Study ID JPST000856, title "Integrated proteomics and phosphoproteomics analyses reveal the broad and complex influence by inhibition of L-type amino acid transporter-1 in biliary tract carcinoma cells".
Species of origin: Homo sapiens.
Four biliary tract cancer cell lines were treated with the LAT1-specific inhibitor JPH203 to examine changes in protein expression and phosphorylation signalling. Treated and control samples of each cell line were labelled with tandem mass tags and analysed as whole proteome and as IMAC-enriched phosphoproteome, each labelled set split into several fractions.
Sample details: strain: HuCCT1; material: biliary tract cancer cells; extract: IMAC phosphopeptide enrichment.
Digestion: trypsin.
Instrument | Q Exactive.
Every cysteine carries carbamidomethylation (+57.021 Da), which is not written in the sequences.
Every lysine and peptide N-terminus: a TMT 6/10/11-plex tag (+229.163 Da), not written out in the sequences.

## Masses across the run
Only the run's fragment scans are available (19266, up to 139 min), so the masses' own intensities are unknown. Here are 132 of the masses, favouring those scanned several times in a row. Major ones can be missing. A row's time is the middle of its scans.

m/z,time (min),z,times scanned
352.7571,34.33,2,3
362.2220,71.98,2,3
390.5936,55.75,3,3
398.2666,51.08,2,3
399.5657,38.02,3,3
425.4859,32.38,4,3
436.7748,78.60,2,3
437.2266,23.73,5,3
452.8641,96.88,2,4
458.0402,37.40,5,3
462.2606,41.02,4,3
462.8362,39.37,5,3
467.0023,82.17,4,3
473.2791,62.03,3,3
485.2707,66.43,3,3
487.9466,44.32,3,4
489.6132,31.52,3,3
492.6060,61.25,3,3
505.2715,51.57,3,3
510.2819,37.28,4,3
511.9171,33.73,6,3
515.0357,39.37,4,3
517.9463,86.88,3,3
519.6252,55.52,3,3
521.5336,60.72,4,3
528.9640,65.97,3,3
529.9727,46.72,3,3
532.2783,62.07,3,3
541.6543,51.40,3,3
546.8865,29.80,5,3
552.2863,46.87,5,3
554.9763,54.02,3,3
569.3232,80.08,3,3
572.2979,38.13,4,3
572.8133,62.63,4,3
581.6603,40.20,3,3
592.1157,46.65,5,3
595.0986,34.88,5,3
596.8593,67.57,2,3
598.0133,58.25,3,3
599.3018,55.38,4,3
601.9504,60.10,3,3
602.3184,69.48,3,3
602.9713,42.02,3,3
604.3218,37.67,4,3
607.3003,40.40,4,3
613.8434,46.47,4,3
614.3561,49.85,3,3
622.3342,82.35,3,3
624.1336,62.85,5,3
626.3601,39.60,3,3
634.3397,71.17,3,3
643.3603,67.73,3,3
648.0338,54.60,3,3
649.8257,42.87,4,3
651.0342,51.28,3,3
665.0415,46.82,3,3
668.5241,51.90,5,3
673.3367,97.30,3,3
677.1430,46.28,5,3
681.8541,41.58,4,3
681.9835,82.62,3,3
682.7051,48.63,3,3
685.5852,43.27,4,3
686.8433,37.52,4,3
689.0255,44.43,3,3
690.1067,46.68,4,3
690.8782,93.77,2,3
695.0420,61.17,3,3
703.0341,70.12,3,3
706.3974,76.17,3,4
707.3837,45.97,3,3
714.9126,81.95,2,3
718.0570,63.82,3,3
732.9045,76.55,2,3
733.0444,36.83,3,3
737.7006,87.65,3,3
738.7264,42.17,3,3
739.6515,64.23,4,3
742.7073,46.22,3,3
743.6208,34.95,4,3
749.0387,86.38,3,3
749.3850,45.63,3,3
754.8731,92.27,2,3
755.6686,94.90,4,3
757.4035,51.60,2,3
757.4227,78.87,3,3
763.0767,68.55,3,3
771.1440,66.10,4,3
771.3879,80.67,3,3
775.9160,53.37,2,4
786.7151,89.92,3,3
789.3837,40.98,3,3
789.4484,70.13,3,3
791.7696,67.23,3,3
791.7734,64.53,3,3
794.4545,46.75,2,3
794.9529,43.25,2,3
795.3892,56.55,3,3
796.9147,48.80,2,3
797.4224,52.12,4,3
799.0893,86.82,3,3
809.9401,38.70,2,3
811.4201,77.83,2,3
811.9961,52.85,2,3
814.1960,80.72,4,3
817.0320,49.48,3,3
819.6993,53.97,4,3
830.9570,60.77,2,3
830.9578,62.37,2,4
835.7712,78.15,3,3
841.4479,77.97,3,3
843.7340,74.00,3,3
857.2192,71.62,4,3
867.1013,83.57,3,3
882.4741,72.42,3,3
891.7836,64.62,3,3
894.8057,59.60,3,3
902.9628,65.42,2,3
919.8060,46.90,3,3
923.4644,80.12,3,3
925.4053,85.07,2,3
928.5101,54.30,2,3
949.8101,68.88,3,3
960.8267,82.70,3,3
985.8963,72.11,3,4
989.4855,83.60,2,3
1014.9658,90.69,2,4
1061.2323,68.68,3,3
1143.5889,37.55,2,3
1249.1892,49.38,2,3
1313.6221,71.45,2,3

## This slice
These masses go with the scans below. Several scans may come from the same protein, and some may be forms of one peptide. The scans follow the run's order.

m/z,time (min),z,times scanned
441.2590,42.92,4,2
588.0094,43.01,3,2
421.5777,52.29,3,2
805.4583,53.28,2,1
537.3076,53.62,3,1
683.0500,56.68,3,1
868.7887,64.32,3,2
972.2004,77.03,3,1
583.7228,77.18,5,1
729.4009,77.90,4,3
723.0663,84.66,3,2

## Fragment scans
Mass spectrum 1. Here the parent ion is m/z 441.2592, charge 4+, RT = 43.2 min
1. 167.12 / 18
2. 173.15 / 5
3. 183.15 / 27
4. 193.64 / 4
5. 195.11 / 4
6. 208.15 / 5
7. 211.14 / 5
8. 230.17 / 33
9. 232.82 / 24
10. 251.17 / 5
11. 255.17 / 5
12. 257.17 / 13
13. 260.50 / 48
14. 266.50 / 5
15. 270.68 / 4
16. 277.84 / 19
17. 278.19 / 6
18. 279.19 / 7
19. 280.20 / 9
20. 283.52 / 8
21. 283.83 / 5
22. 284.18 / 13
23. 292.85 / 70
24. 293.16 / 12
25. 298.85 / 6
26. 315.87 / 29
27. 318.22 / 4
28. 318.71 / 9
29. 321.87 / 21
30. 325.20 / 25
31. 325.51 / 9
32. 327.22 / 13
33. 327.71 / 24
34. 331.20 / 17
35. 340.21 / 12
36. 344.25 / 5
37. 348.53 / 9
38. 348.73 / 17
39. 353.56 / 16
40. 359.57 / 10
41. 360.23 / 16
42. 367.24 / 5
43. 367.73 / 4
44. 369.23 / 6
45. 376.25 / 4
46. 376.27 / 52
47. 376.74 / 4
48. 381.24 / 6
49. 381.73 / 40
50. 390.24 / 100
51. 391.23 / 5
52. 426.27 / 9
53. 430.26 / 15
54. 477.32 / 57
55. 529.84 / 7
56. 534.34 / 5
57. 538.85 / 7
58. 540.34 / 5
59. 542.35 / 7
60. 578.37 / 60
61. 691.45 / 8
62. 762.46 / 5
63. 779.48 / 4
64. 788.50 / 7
Leading candidate: RGPRT(+79.97)PPITTK, high, 99%
Annotation: 193.64 [b1 2+]; 230.17 [tag ion]; 232.82 [b4 3+]; 270.68 [b3 2+]; 293.16 [b5 3+]; 325.51 [b6 3+]; 340.21 [b4-NH3 2+]; 348.73 [b4 2+]; 376.27 [y1]; 390.24 [b5-H3PO4 2+]; 426.27 [b2-NH3]; 477.32 [y2]; 540.34 [b3]; 578.37 [y3]; 691.45 [y4]; 779.48 [b5-H3PO4]; 788.50 [y5]

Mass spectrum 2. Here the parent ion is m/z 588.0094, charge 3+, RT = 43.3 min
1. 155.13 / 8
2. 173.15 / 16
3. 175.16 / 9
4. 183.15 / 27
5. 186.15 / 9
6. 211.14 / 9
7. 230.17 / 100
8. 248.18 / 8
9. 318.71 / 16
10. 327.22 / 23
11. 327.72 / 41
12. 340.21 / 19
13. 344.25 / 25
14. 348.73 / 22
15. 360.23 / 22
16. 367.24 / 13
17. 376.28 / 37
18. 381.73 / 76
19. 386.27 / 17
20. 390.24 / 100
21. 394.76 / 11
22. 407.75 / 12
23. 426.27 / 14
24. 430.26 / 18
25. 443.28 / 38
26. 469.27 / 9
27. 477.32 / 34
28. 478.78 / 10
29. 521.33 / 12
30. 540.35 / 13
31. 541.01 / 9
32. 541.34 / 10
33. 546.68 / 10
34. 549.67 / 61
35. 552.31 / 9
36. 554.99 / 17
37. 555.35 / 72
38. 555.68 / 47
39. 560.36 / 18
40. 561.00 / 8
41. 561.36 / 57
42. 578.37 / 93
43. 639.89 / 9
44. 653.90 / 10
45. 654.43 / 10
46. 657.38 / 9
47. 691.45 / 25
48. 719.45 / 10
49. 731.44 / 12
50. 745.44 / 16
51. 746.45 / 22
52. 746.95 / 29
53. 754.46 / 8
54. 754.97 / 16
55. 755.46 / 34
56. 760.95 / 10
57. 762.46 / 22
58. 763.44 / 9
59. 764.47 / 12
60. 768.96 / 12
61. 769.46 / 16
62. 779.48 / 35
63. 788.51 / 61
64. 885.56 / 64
The same neutral mass as scan 1, at another charge and at about the same time. Recurring here: scan 1's b3, b4 2+, y1, y2, y3, y4 and y5.
Leading candidate: RGPRT(+79.97)PPITTK, high, 99%
Annotation: 183.15 [int. PI-CO]; 211.14 [int. PI]; 230.17 [tag ion]; 340.21 [b4-NH3 2+]; 348.73 [b4 2+]; 376.28 [y1]; 386.27 [b1]; 390.24 [b5-H3PO4 2+]; 394.76 [y5 2+]; 426.27 [b2-NH3]; 443.28 [y6 2+]; 477.32 [y2]; 540.35 [b3]; 555.35 [p-H3PO4 3+]; 560.36 [y3-H2O]; 578.37 [y3]; 639.89 [y10-H3PO4 2+]; 691.45 [y4]; 779.48 [b5-H3PO4]; 788.51 [y5]; 885.56 [y6]

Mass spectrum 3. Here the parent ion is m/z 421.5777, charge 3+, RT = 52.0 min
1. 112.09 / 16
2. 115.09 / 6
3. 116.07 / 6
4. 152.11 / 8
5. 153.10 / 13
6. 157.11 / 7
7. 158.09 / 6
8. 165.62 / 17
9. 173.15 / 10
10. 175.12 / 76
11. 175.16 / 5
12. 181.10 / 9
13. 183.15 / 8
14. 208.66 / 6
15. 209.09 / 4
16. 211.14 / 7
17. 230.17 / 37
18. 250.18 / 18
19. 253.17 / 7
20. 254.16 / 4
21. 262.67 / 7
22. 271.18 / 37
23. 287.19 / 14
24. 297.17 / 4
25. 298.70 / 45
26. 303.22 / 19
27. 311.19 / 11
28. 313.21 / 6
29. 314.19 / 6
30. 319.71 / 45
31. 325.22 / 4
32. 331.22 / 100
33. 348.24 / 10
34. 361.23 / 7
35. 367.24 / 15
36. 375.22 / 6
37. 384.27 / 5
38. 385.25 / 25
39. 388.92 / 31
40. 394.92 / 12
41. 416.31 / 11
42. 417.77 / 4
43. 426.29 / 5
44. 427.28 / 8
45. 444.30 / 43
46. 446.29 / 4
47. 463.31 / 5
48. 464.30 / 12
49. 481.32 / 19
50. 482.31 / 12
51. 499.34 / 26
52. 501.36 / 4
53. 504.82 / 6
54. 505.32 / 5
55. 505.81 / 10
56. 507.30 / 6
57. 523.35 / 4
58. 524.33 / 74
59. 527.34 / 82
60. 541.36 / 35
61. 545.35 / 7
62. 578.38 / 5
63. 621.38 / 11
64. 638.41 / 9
Leading candidate: T(+79.97)LTPPLRR, low, 60%; TLT(+79.97)PPLRR, low, 40%
Annotation (top candidate): 112.09 [R-NH3 immonium]; 157.11 [y1-H2O]; 158.09 [y1-NH3]; 175.12 [y1]; 183.15 [int. PL-CO]; 211.14 [int. PL]; 230.17 [tag ion]; 262.67 [y4-NH3 2+]; 271.18 [y4 2+]; 311.19 [y5-NH3 2+]; 313.21 [y2-H2O]; 314.19 [y2-NH3]; 319.71 [y5 2+]; 331.22 [y2]; 361.23 [y6-H2O 2+]; 367.24 [int. PLR]; 388.92 [p-H3PO4 3+]; 417.77 [y7-H2O 2+]; 426.29 [b2-H3PO4]; 427.28 [y3-NH3]; 444.30 [y3]; 464.30 [int. PPLR]; 523.35 [y4-H2O]; 524.33 [y4-NH3]; 527.34 [b3-H3PO4]; 541.36 [y4]; 621.38 [y5-NH3]; 638.41 [y5]

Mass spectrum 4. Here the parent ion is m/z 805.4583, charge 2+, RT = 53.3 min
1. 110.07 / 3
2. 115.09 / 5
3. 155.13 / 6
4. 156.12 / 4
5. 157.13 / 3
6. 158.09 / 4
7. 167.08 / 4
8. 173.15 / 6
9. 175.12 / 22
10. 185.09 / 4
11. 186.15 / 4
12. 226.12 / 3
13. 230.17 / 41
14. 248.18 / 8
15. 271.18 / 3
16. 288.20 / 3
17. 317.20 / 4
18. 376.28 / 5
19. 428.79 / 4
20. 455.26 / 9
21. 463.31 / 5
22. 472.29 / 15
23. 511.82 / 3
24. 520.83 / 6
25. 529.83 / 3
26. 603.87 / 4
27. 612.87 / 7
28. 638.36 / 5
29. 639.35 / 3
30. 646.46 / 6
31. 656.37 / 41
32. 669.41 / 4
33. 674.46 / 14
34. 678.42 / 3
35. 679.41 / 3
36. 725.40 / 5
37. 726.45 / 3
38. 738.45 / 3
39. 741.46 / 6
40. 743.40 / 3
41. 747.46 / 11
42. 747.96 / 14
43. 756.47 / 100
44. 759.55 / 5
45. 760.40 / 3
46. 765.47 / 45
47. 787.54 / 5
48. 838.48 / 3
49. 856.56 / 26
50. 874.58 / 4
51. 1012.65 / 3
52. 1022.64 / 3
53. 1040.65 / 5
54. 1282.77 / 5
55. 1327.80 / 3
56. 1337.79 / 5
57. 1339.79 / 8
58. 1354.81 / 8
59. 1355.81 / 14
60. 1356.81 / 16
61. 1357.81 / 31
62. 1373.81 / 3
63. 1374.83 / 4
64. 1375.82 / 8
Leading candidate: SKLS(+79.97)PSPSLR, high, 99%
Annotation: 158.09 [y1-NH3]; 167.08 [int. PS-H2O]; 175.12 [y1]; 185.09 [int. PS]; 230.17 [tag ion]; 271.18 [y2-NH3]; 288.20 [y2]; 317.20 [b1]; 455.26 [y4-NH3]; 472.29 [y4]; 520.83 [b6-H3PO4 2+]; 612.87 [b8-H3PO4 2+]; 638.36 [y6-H2O]; 639.35 [y6-NH3]; 646.46 [a2]; 656.37 [y6]; 669.41 [b9-H3PO4 2+]; 674.46 [b2]; 725.40 [y7-H3PO4]; 756.47 [p-H3PO4 2+]; 759.55 [a3]; 787.54 [b3]; 838.48 [y8-H3PO4]; 856.56 [b4-H3PO4]; 1040.65 [b6-H3PO4]

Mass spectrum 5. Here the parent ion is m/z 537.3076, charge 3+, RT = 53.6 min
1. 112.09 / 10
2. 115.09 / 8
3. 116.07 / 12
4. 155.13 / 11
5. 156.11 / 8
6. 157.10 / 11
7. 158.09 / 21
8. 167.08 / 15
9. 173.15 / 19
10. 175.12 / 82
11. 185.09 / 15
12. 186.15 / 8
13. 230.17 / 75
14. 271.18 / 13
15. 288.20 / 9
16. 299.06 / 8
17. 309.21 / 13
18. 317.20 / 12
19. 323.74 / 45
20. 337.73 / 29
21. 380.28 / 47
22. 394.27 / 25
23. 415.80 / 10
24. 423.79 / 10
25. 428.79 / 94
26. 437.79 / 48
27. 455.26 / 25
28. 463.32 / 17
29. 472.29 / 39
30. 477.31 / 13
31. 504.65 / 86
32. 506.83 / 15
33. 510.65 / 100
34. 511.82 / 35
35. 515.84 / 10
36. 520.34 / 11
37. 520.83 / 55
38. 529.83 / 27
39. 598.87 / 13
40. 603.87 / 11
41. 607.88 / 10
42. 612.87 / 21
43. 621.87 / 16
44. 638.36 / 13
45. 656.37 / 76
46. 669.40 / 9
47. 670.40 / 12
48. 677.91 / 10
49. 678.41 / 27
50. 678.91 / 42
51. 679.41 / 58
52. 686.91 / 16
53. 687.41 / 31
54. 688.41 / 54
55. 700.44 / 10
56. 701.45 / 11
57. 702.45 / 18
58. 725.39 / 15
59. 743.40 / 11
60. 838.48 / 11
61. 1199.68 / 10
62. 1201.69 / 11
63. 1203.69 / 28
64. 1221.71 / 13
Same neutral mass as scan 4, at another charge and at about the same time. The peaks in common include scan 4's b1, y1, y2, y4 and y6.
Leading candidate: SKLS(+79.97)PSPSLR, high, 99%
Annotation: 112.09 [R-NH3 immonium]; 158.09 [y1-NH3]; 175.12 [y1]; 230.17 [tag ion]; 271.18 [y2-NH3]; 288.20 [y2]; 317.20 [b1]; 337.73 [b2 2+]; 394.27 [b3 2+]; 428.79 [b4-H3PO4 2+]; 455.26 [y4-NH3]; 472.29 [y4]; 477.31 [b5-H3PO4 2+]; 504.65 [p-H3PO4 3+]; 520.83 [b6-H3PO4 2+]; 612.87 [b8-H3PO4 2+]; 638.36 [y6-H2O]; 656.37 [y6]; 725.39 [y7-H3PO4]; 838.48 [y8-H3PO4]

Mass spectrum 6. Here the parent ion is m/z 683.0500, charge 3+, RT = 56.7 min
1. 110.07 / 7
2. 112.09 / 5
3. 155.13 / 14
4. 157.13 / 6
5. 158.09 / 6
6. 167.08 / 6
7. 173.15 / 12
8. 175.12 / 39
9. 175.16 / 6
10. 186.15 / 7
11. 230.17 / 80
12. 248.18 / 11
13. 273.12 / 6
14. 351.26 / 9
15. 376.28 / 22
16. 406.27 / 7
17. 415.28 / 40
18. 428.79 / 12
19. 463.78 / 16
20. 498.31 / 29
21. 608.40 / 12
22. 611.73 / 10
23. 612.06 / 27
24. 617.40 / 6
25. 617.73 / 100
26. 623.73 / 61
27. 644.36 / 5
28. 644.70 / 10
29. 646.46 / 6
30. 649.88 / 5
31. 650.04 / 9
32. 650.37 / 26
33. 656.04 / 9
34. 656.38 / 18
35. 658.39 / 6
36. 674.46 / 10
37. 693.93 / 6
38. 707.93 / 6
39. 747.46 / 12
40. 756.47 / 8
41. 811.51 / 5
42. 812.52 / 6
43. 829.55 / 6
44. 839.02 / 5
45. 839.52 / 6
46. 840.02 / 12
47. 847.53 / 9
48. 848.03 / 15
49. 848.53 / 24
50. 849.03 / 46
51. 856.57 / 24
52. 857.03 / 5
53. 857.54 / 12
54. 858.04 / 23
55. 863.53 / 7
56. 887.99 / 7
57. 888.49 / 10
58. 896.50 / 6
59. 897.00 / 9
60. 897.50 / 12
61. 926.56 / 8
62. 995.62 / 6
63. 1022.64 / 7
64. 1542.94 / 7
Leading candidate: SKLS(+79.97)PS(+79.97)PSLRK, fairly high, 85%
Annotation: 112.09 [R-NH3 immonium]; 230.17 [tag ion]; 376.28 [y1]; 406.27 [y5-H2O 2+]; 415.28 [y5 2+]; 428.79 [b4-H3PO4 2+]; 498.31 [y7-H3PO4 2+]; 646.46 [a2]; 674.46 [b2]; 812.52 [y5-NH3]; 829.55 [y5]; 856.57 [b4-H3PO4]; 995.62 [y7-H3PO4]

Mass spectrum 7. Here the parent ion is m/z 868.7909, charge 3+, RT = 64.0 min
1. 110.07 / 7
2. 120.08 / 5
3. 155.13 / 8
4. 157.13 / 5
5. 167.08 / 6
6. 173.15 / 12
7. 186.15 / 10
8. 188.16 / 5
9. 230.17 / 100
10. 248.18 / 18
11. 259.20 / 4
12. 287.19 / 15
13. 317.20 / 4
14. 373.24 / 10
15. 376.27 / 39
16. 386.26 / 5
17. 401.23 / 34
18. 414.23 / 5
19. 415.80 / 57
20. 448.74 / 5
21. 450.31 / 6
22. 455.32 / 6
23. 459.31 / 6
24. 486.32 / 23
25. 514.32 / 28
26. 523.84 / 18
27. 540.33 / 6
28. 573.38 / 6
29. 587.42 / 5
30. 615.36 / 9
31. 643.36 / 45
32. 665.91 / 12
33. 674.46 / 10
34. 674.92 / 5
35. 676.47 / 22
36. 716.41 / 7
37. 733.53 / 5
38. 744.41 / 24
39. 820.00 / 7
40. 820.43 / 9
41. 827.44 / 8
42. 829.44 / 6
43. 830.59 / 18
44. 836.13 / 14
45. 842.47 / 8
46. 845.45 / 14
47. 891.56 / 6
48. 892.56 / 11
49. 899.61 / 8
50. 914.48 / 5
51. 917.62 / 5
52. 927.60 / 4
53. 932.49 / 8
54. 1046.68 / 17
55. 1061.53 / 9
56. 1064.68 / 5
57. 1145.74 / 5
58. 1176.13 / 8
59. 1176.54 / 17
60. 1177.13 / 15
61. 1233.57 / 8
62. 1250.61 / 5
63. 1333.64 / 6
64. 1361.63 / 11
Leading candidate: GNIETTSEDGQVFS(+79.97)PKK, high, 99%
Annotation: 120.08 [F immonium]; 230.17 [tag ion]; 259.20 [a1]; 287.19 [b1]; 373.24 [a2]; 376.27 [y1]; 401.23 [b2]; 415.80 [y3 2+]; 450.31 [y4-H3PO4 2+]; 455.32 [int. PK]; 486.32 [a3]; 514.32 [b3]; 523.84 [y5-H3PO4 2+]; 573.38 [y6-H3PO4 2+]; 615.36 [a4]; 643.36 [b4]; 665.91 [y8-H3PO4 2+]; 716.41 [a5]; 733.53 [y2]; 744.41 [b5]; 827.44 [b6-H2O]; 830.59 [y3]; 836.13 [p-H3PO4 3+]; 845.45 [b6]; 899.61 [y4-H3PO4]; 914.48 [b7-H2O]; 932.49 [b7]; 1046.68 [y5-H3PO4]; 1061.53 [b8]; 1145.74 [y6-H3PO4]; 1233.57 [b10]; 1333.64 [a11]; 1361.63 [b11]

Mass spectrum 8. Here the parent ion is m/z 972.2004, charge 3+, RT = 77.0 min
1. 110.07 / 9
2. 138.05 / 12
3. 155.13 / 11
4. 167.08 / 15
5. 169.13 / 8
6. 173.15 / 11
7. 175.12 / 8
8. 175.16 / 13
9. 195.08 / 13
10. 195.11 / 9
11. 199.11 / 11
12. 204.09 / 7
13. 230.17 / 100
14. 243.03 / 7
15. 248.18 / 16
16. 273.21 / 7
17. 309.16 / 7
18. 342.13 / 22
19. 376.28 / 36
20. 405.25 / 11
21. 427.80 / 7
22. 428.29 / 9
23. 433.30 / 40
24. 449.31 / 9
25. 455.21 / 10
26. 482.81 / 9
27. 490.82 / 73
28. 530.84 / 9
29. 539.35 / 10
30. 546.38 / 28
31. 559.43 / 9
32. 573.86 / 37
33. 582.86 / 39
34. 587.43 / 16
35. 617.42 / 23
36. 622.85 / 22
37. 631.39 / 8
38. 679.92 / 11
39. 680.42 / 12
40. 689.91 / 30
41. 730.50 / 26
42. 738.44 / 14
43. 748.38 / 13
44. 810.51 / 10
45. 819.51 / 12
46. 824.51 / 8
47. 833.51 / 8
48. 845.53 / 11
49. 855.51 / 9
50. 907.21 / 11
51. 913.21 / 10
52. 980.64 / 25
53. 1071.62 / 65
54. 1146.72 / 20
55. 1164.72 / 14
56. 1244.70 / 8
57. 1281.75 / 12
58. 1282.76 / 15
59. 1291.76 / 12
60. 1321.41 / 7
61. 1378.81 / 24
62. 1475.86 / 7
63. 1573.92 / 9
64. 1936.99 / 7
Leading candidate: KGPRT(+79.97)PS(+79.97)PPPPIPEDIALGK, high, 99%
Annotation: 195.11 [int. PP]; 230.17 [tag ion]; 342.13 [int. PED]; 376.28 [y1]; 405.25 [int. PPPI]; 433.30 [y2]; 449.31 [b4 2+]; 455.21 [int. IPED]; 490.82 [b5-H3PO4 2+]; 539.35 [b6-H3PO4 2+]; 546.38 [y3]; 559.43 [a1]; 587.43 [b1]; 617.42 [y4]; 622.85 [b7-H3PO4 2+]; 689.91 [y11 2+]; 730.50 [y5]; 738.44 [y12 2+]; 845.53 [y6]; 980.64 [b5-H3PO4]; 1071.62 [y8]; 1244.70 [b7-H3PO4]; 1281.75 [y10]; 1282.76 [y10 isotope]; 1378.81 [y11]; 1475.86 [y12]

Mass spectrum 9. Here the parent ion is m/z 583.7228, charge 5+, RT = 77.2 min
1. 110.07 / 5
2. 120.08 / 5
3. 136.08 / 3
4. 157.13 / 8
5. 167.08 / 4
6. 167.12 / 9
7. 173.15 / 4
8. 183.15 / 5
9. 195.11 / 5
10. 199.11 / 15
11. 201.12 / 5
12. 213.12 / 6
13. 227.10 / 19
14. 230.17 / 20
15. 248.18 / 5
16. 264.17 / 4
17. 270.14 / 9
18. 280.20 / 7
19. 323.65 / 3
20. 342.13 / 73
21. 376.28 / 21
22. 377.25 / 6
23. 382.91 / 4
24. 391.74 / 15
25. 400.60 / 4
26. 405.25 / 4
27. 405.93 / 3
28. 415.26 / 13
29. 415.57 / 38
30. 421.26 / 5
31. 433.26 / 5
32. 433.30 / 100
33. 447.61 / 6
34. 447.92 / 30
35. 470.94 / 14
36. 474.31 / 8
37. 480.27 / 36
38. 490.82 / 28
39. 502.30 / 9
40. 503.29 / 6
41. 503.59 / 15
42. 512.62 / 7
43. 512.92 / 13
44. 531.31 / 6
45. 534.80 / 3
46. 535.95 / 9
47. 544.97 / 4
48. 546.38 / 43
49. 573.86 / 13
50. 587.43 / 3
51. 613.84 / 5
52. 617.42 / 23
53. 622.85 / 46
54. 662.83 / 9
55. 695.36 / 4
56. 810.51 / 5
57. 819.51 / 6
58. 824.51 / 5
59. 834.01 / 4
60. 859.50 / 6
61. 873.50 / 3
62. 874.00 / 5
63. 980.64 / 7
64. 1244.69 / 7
The same neutral mass as scan 8, at another charge and at about the same time. Shared peaks include that scan's b1, y1, y2, y3 and y4.
Leading candidate: KGPRT(+79.97)PS(+79.97)PPPPIPEDIALGK, fairly high, 90%
Annotation: 230.17 [tag ion]; 342.13 [int. PED]; 376.28 [y1]; 405.25 [int. PPPI]; 433.30 [y2]; 490.82 [b5-H3PO4 2+]; 502.30 [int. PPPPI]; 512.92 [b9 3+]; 546.38 [y3]; 587.43 [b1]; 617.42 [y4]; 622.85 [b7-H3PO4 2+]; 662.83 [b7-H2O 2+]; 873.50 [b12-H3PO4 2+]; 874.00 [b12-H3PO4 2+ isotope]; 980.64 [b5-H3PO4]; 1244.69 [b7-H3PO4]

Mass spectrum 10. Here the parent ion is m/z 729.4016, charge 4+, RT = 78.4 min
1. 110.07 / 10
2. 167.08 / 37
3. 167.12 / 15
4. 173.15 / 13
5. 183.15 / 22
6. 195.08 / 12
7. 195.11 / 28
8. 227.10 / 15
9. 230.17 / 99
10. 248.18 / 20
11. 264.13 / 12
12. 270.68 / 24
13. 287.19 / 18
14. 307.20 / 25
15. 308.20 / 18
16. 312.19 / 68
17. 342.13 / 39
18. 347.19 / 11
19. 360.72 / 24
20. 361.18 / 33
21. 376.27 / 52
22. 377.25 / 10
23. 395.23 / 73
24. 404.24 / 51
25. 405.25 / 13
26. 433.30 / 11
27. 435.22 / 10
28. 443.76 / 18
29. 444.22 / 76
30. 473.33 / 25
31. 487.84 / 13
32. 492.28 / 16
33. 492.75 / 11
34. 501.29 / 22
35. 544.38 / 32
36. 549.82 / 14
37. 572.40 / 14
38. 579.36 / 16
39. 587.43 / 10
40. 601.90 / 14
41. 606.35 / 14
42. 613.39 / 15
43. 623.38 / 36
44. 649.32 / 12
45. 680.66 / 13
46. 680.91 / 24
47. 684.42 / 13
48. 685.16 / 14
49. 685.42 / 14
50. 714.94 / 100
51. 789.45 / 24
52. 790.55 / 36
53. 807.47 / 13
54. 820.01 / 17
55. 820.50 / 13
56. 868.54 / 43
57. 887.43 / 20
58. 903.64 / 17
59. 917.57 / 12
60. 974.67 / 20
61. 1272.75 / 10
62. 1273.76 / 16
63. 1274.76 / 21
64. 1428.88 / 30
Leading candidate: GPRT(+79.97)PS(+79.97)PPPPIPEDIALGKK, high, 99%
Annotation: 167.12 [int. PP-CO]; 195.11 [int. PP]; 227.10 [int. PE]; 230.17 [tag ion]; 270.68 [b3 2+]; 287.19 [b1]; 308.20 [int. PPI]; 312.19 [b4-H3PO4 2+]; 342.13 [int. PED]; 360.72 [b5-H3PO4 2+]; 361.18 [b4 2+]; 376.27 [y1]; 405.25 [int. PPPI]; 444.22 [b6-H3PO4 2+]; 487.84 [y5 2+]; 492.75 [b7-H3PO4 2+]; 544.38 [y6 2+]; 579.36 [y12 3+]; 601.90 [y7 2+]; 623.38 [b4-H3PO4]; 649.32 [int. PPIPED]; 714.94 [y9 2+]; 790.55 [y3]; 820.01 [y11 2+]; 868.54 [y12 2+]; 887.43 [b6-H3PO4]; 903.64 [y4]; 974.67 [y5]; 1428.88 [y9]

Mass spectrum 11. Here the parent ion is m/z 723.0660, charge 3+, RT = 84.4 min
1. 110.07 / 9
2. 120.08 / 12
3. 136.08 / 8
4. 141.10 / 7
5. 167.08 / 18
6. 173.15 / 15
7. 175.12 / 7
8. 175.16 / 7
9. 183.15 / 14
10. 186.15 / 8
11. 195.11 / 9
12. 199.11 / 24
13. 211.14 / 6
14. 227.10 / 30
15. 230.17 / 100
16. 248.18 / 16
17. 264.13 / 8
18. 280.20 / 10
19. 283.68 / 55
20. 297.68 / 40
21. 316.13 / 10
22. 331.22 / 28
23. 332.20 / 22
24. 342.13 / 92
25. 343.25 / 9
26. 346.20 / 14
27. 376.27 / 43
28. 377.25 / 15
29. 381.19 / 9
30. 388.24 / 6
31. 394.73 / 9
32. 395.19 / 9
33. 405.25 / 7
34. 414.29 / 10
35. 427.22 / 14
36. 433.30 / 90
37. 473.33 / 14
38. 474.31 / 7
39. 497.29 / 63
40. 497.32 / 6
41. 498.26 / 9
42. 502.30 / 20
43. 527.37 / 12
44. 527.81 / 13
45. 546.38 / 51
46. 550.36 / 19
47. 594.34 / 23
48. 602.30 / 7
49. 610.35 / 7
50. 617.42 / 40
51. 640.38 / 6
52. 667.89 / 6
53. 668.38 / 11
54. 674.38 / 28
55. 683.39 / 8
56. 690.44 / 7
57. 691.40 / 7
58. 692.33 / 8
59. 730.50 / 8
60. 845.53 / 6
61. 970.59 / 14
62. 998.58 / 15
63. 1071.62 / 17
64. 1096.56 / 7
Against scan 9, this peptide measures about 747.40 Da lighter. Recurring here: that scan's y1, y2, y3 and y4.
Leading candidate: TPS(+79.97)PPPPIPEDIALGK, high, 99%
Annotation: 230.17 [tag ion]; 331.22 [b1]; 342.13 [int. PED]; 376.27 [y1]; 405.25 [int. PPPI]; 433.30 [y2]; 497.29 [b3-H3PO4]; 502.30 [int. PPPPI]; 546.38 [y3]; 594.34 [b4-H3PO4]; 617.42 [y4]; 691.40 [b5-H3PO4]; 692.33 [b4]; 730.50 [y5]; 845.53 [y6]; 998.58 [b8-H3PO4]; 1071.62 [y8]; 1096.56 [b8]

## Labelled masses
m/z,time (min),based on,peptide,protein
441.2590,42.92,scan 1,RGPRT(+79.97)PPITTK,ZC3H13
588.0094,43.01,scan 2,RGPRT(+79.97)PPITTK,ZC3H13
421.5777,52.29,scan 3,T(+79.97)LTPPLRR (site uncertain),ZC3H13
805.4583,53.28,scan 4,SKLS(+79.97)PSPSLR,ZC3H13
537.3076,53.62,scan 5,SKLS(+79.97)PSPSLR,ZC3H13
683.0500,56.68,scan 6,SKLS(+79.97)PS(+79.97)PSLRK,ZC3H13
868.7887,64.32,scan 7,GNIETTSEDGQVFS(+79.97)PKK,ZC3H13
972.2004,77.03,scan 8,KGPRT(+79.97)PS(+79.97)PPPPIPEDIALGK,ZC3H13
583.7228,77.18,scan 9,KGPRT(+79.97)PS(+79.97)PPPPIPEDIALGK,ZC3H13
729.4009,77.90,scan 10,GPRT(+79.97)PS(+79.97)PPPPIPEDIALGKK,ZC3H13
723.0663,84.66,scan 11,TPS(+79.97)PPPPIPEDIALGK,ZC3H13

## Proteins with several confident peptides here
- Scans 1, 2, 3, 4, 5, 6, 7, 8, 9, 10 and 11: 8 peptides of Zinc finger CCCH domain-containing protein 13 (ZC3H13, Q5T200). These scans cover residues 204-214, 259-279, 362-369, 980-996 and 1029-1039 of its 1668 residues.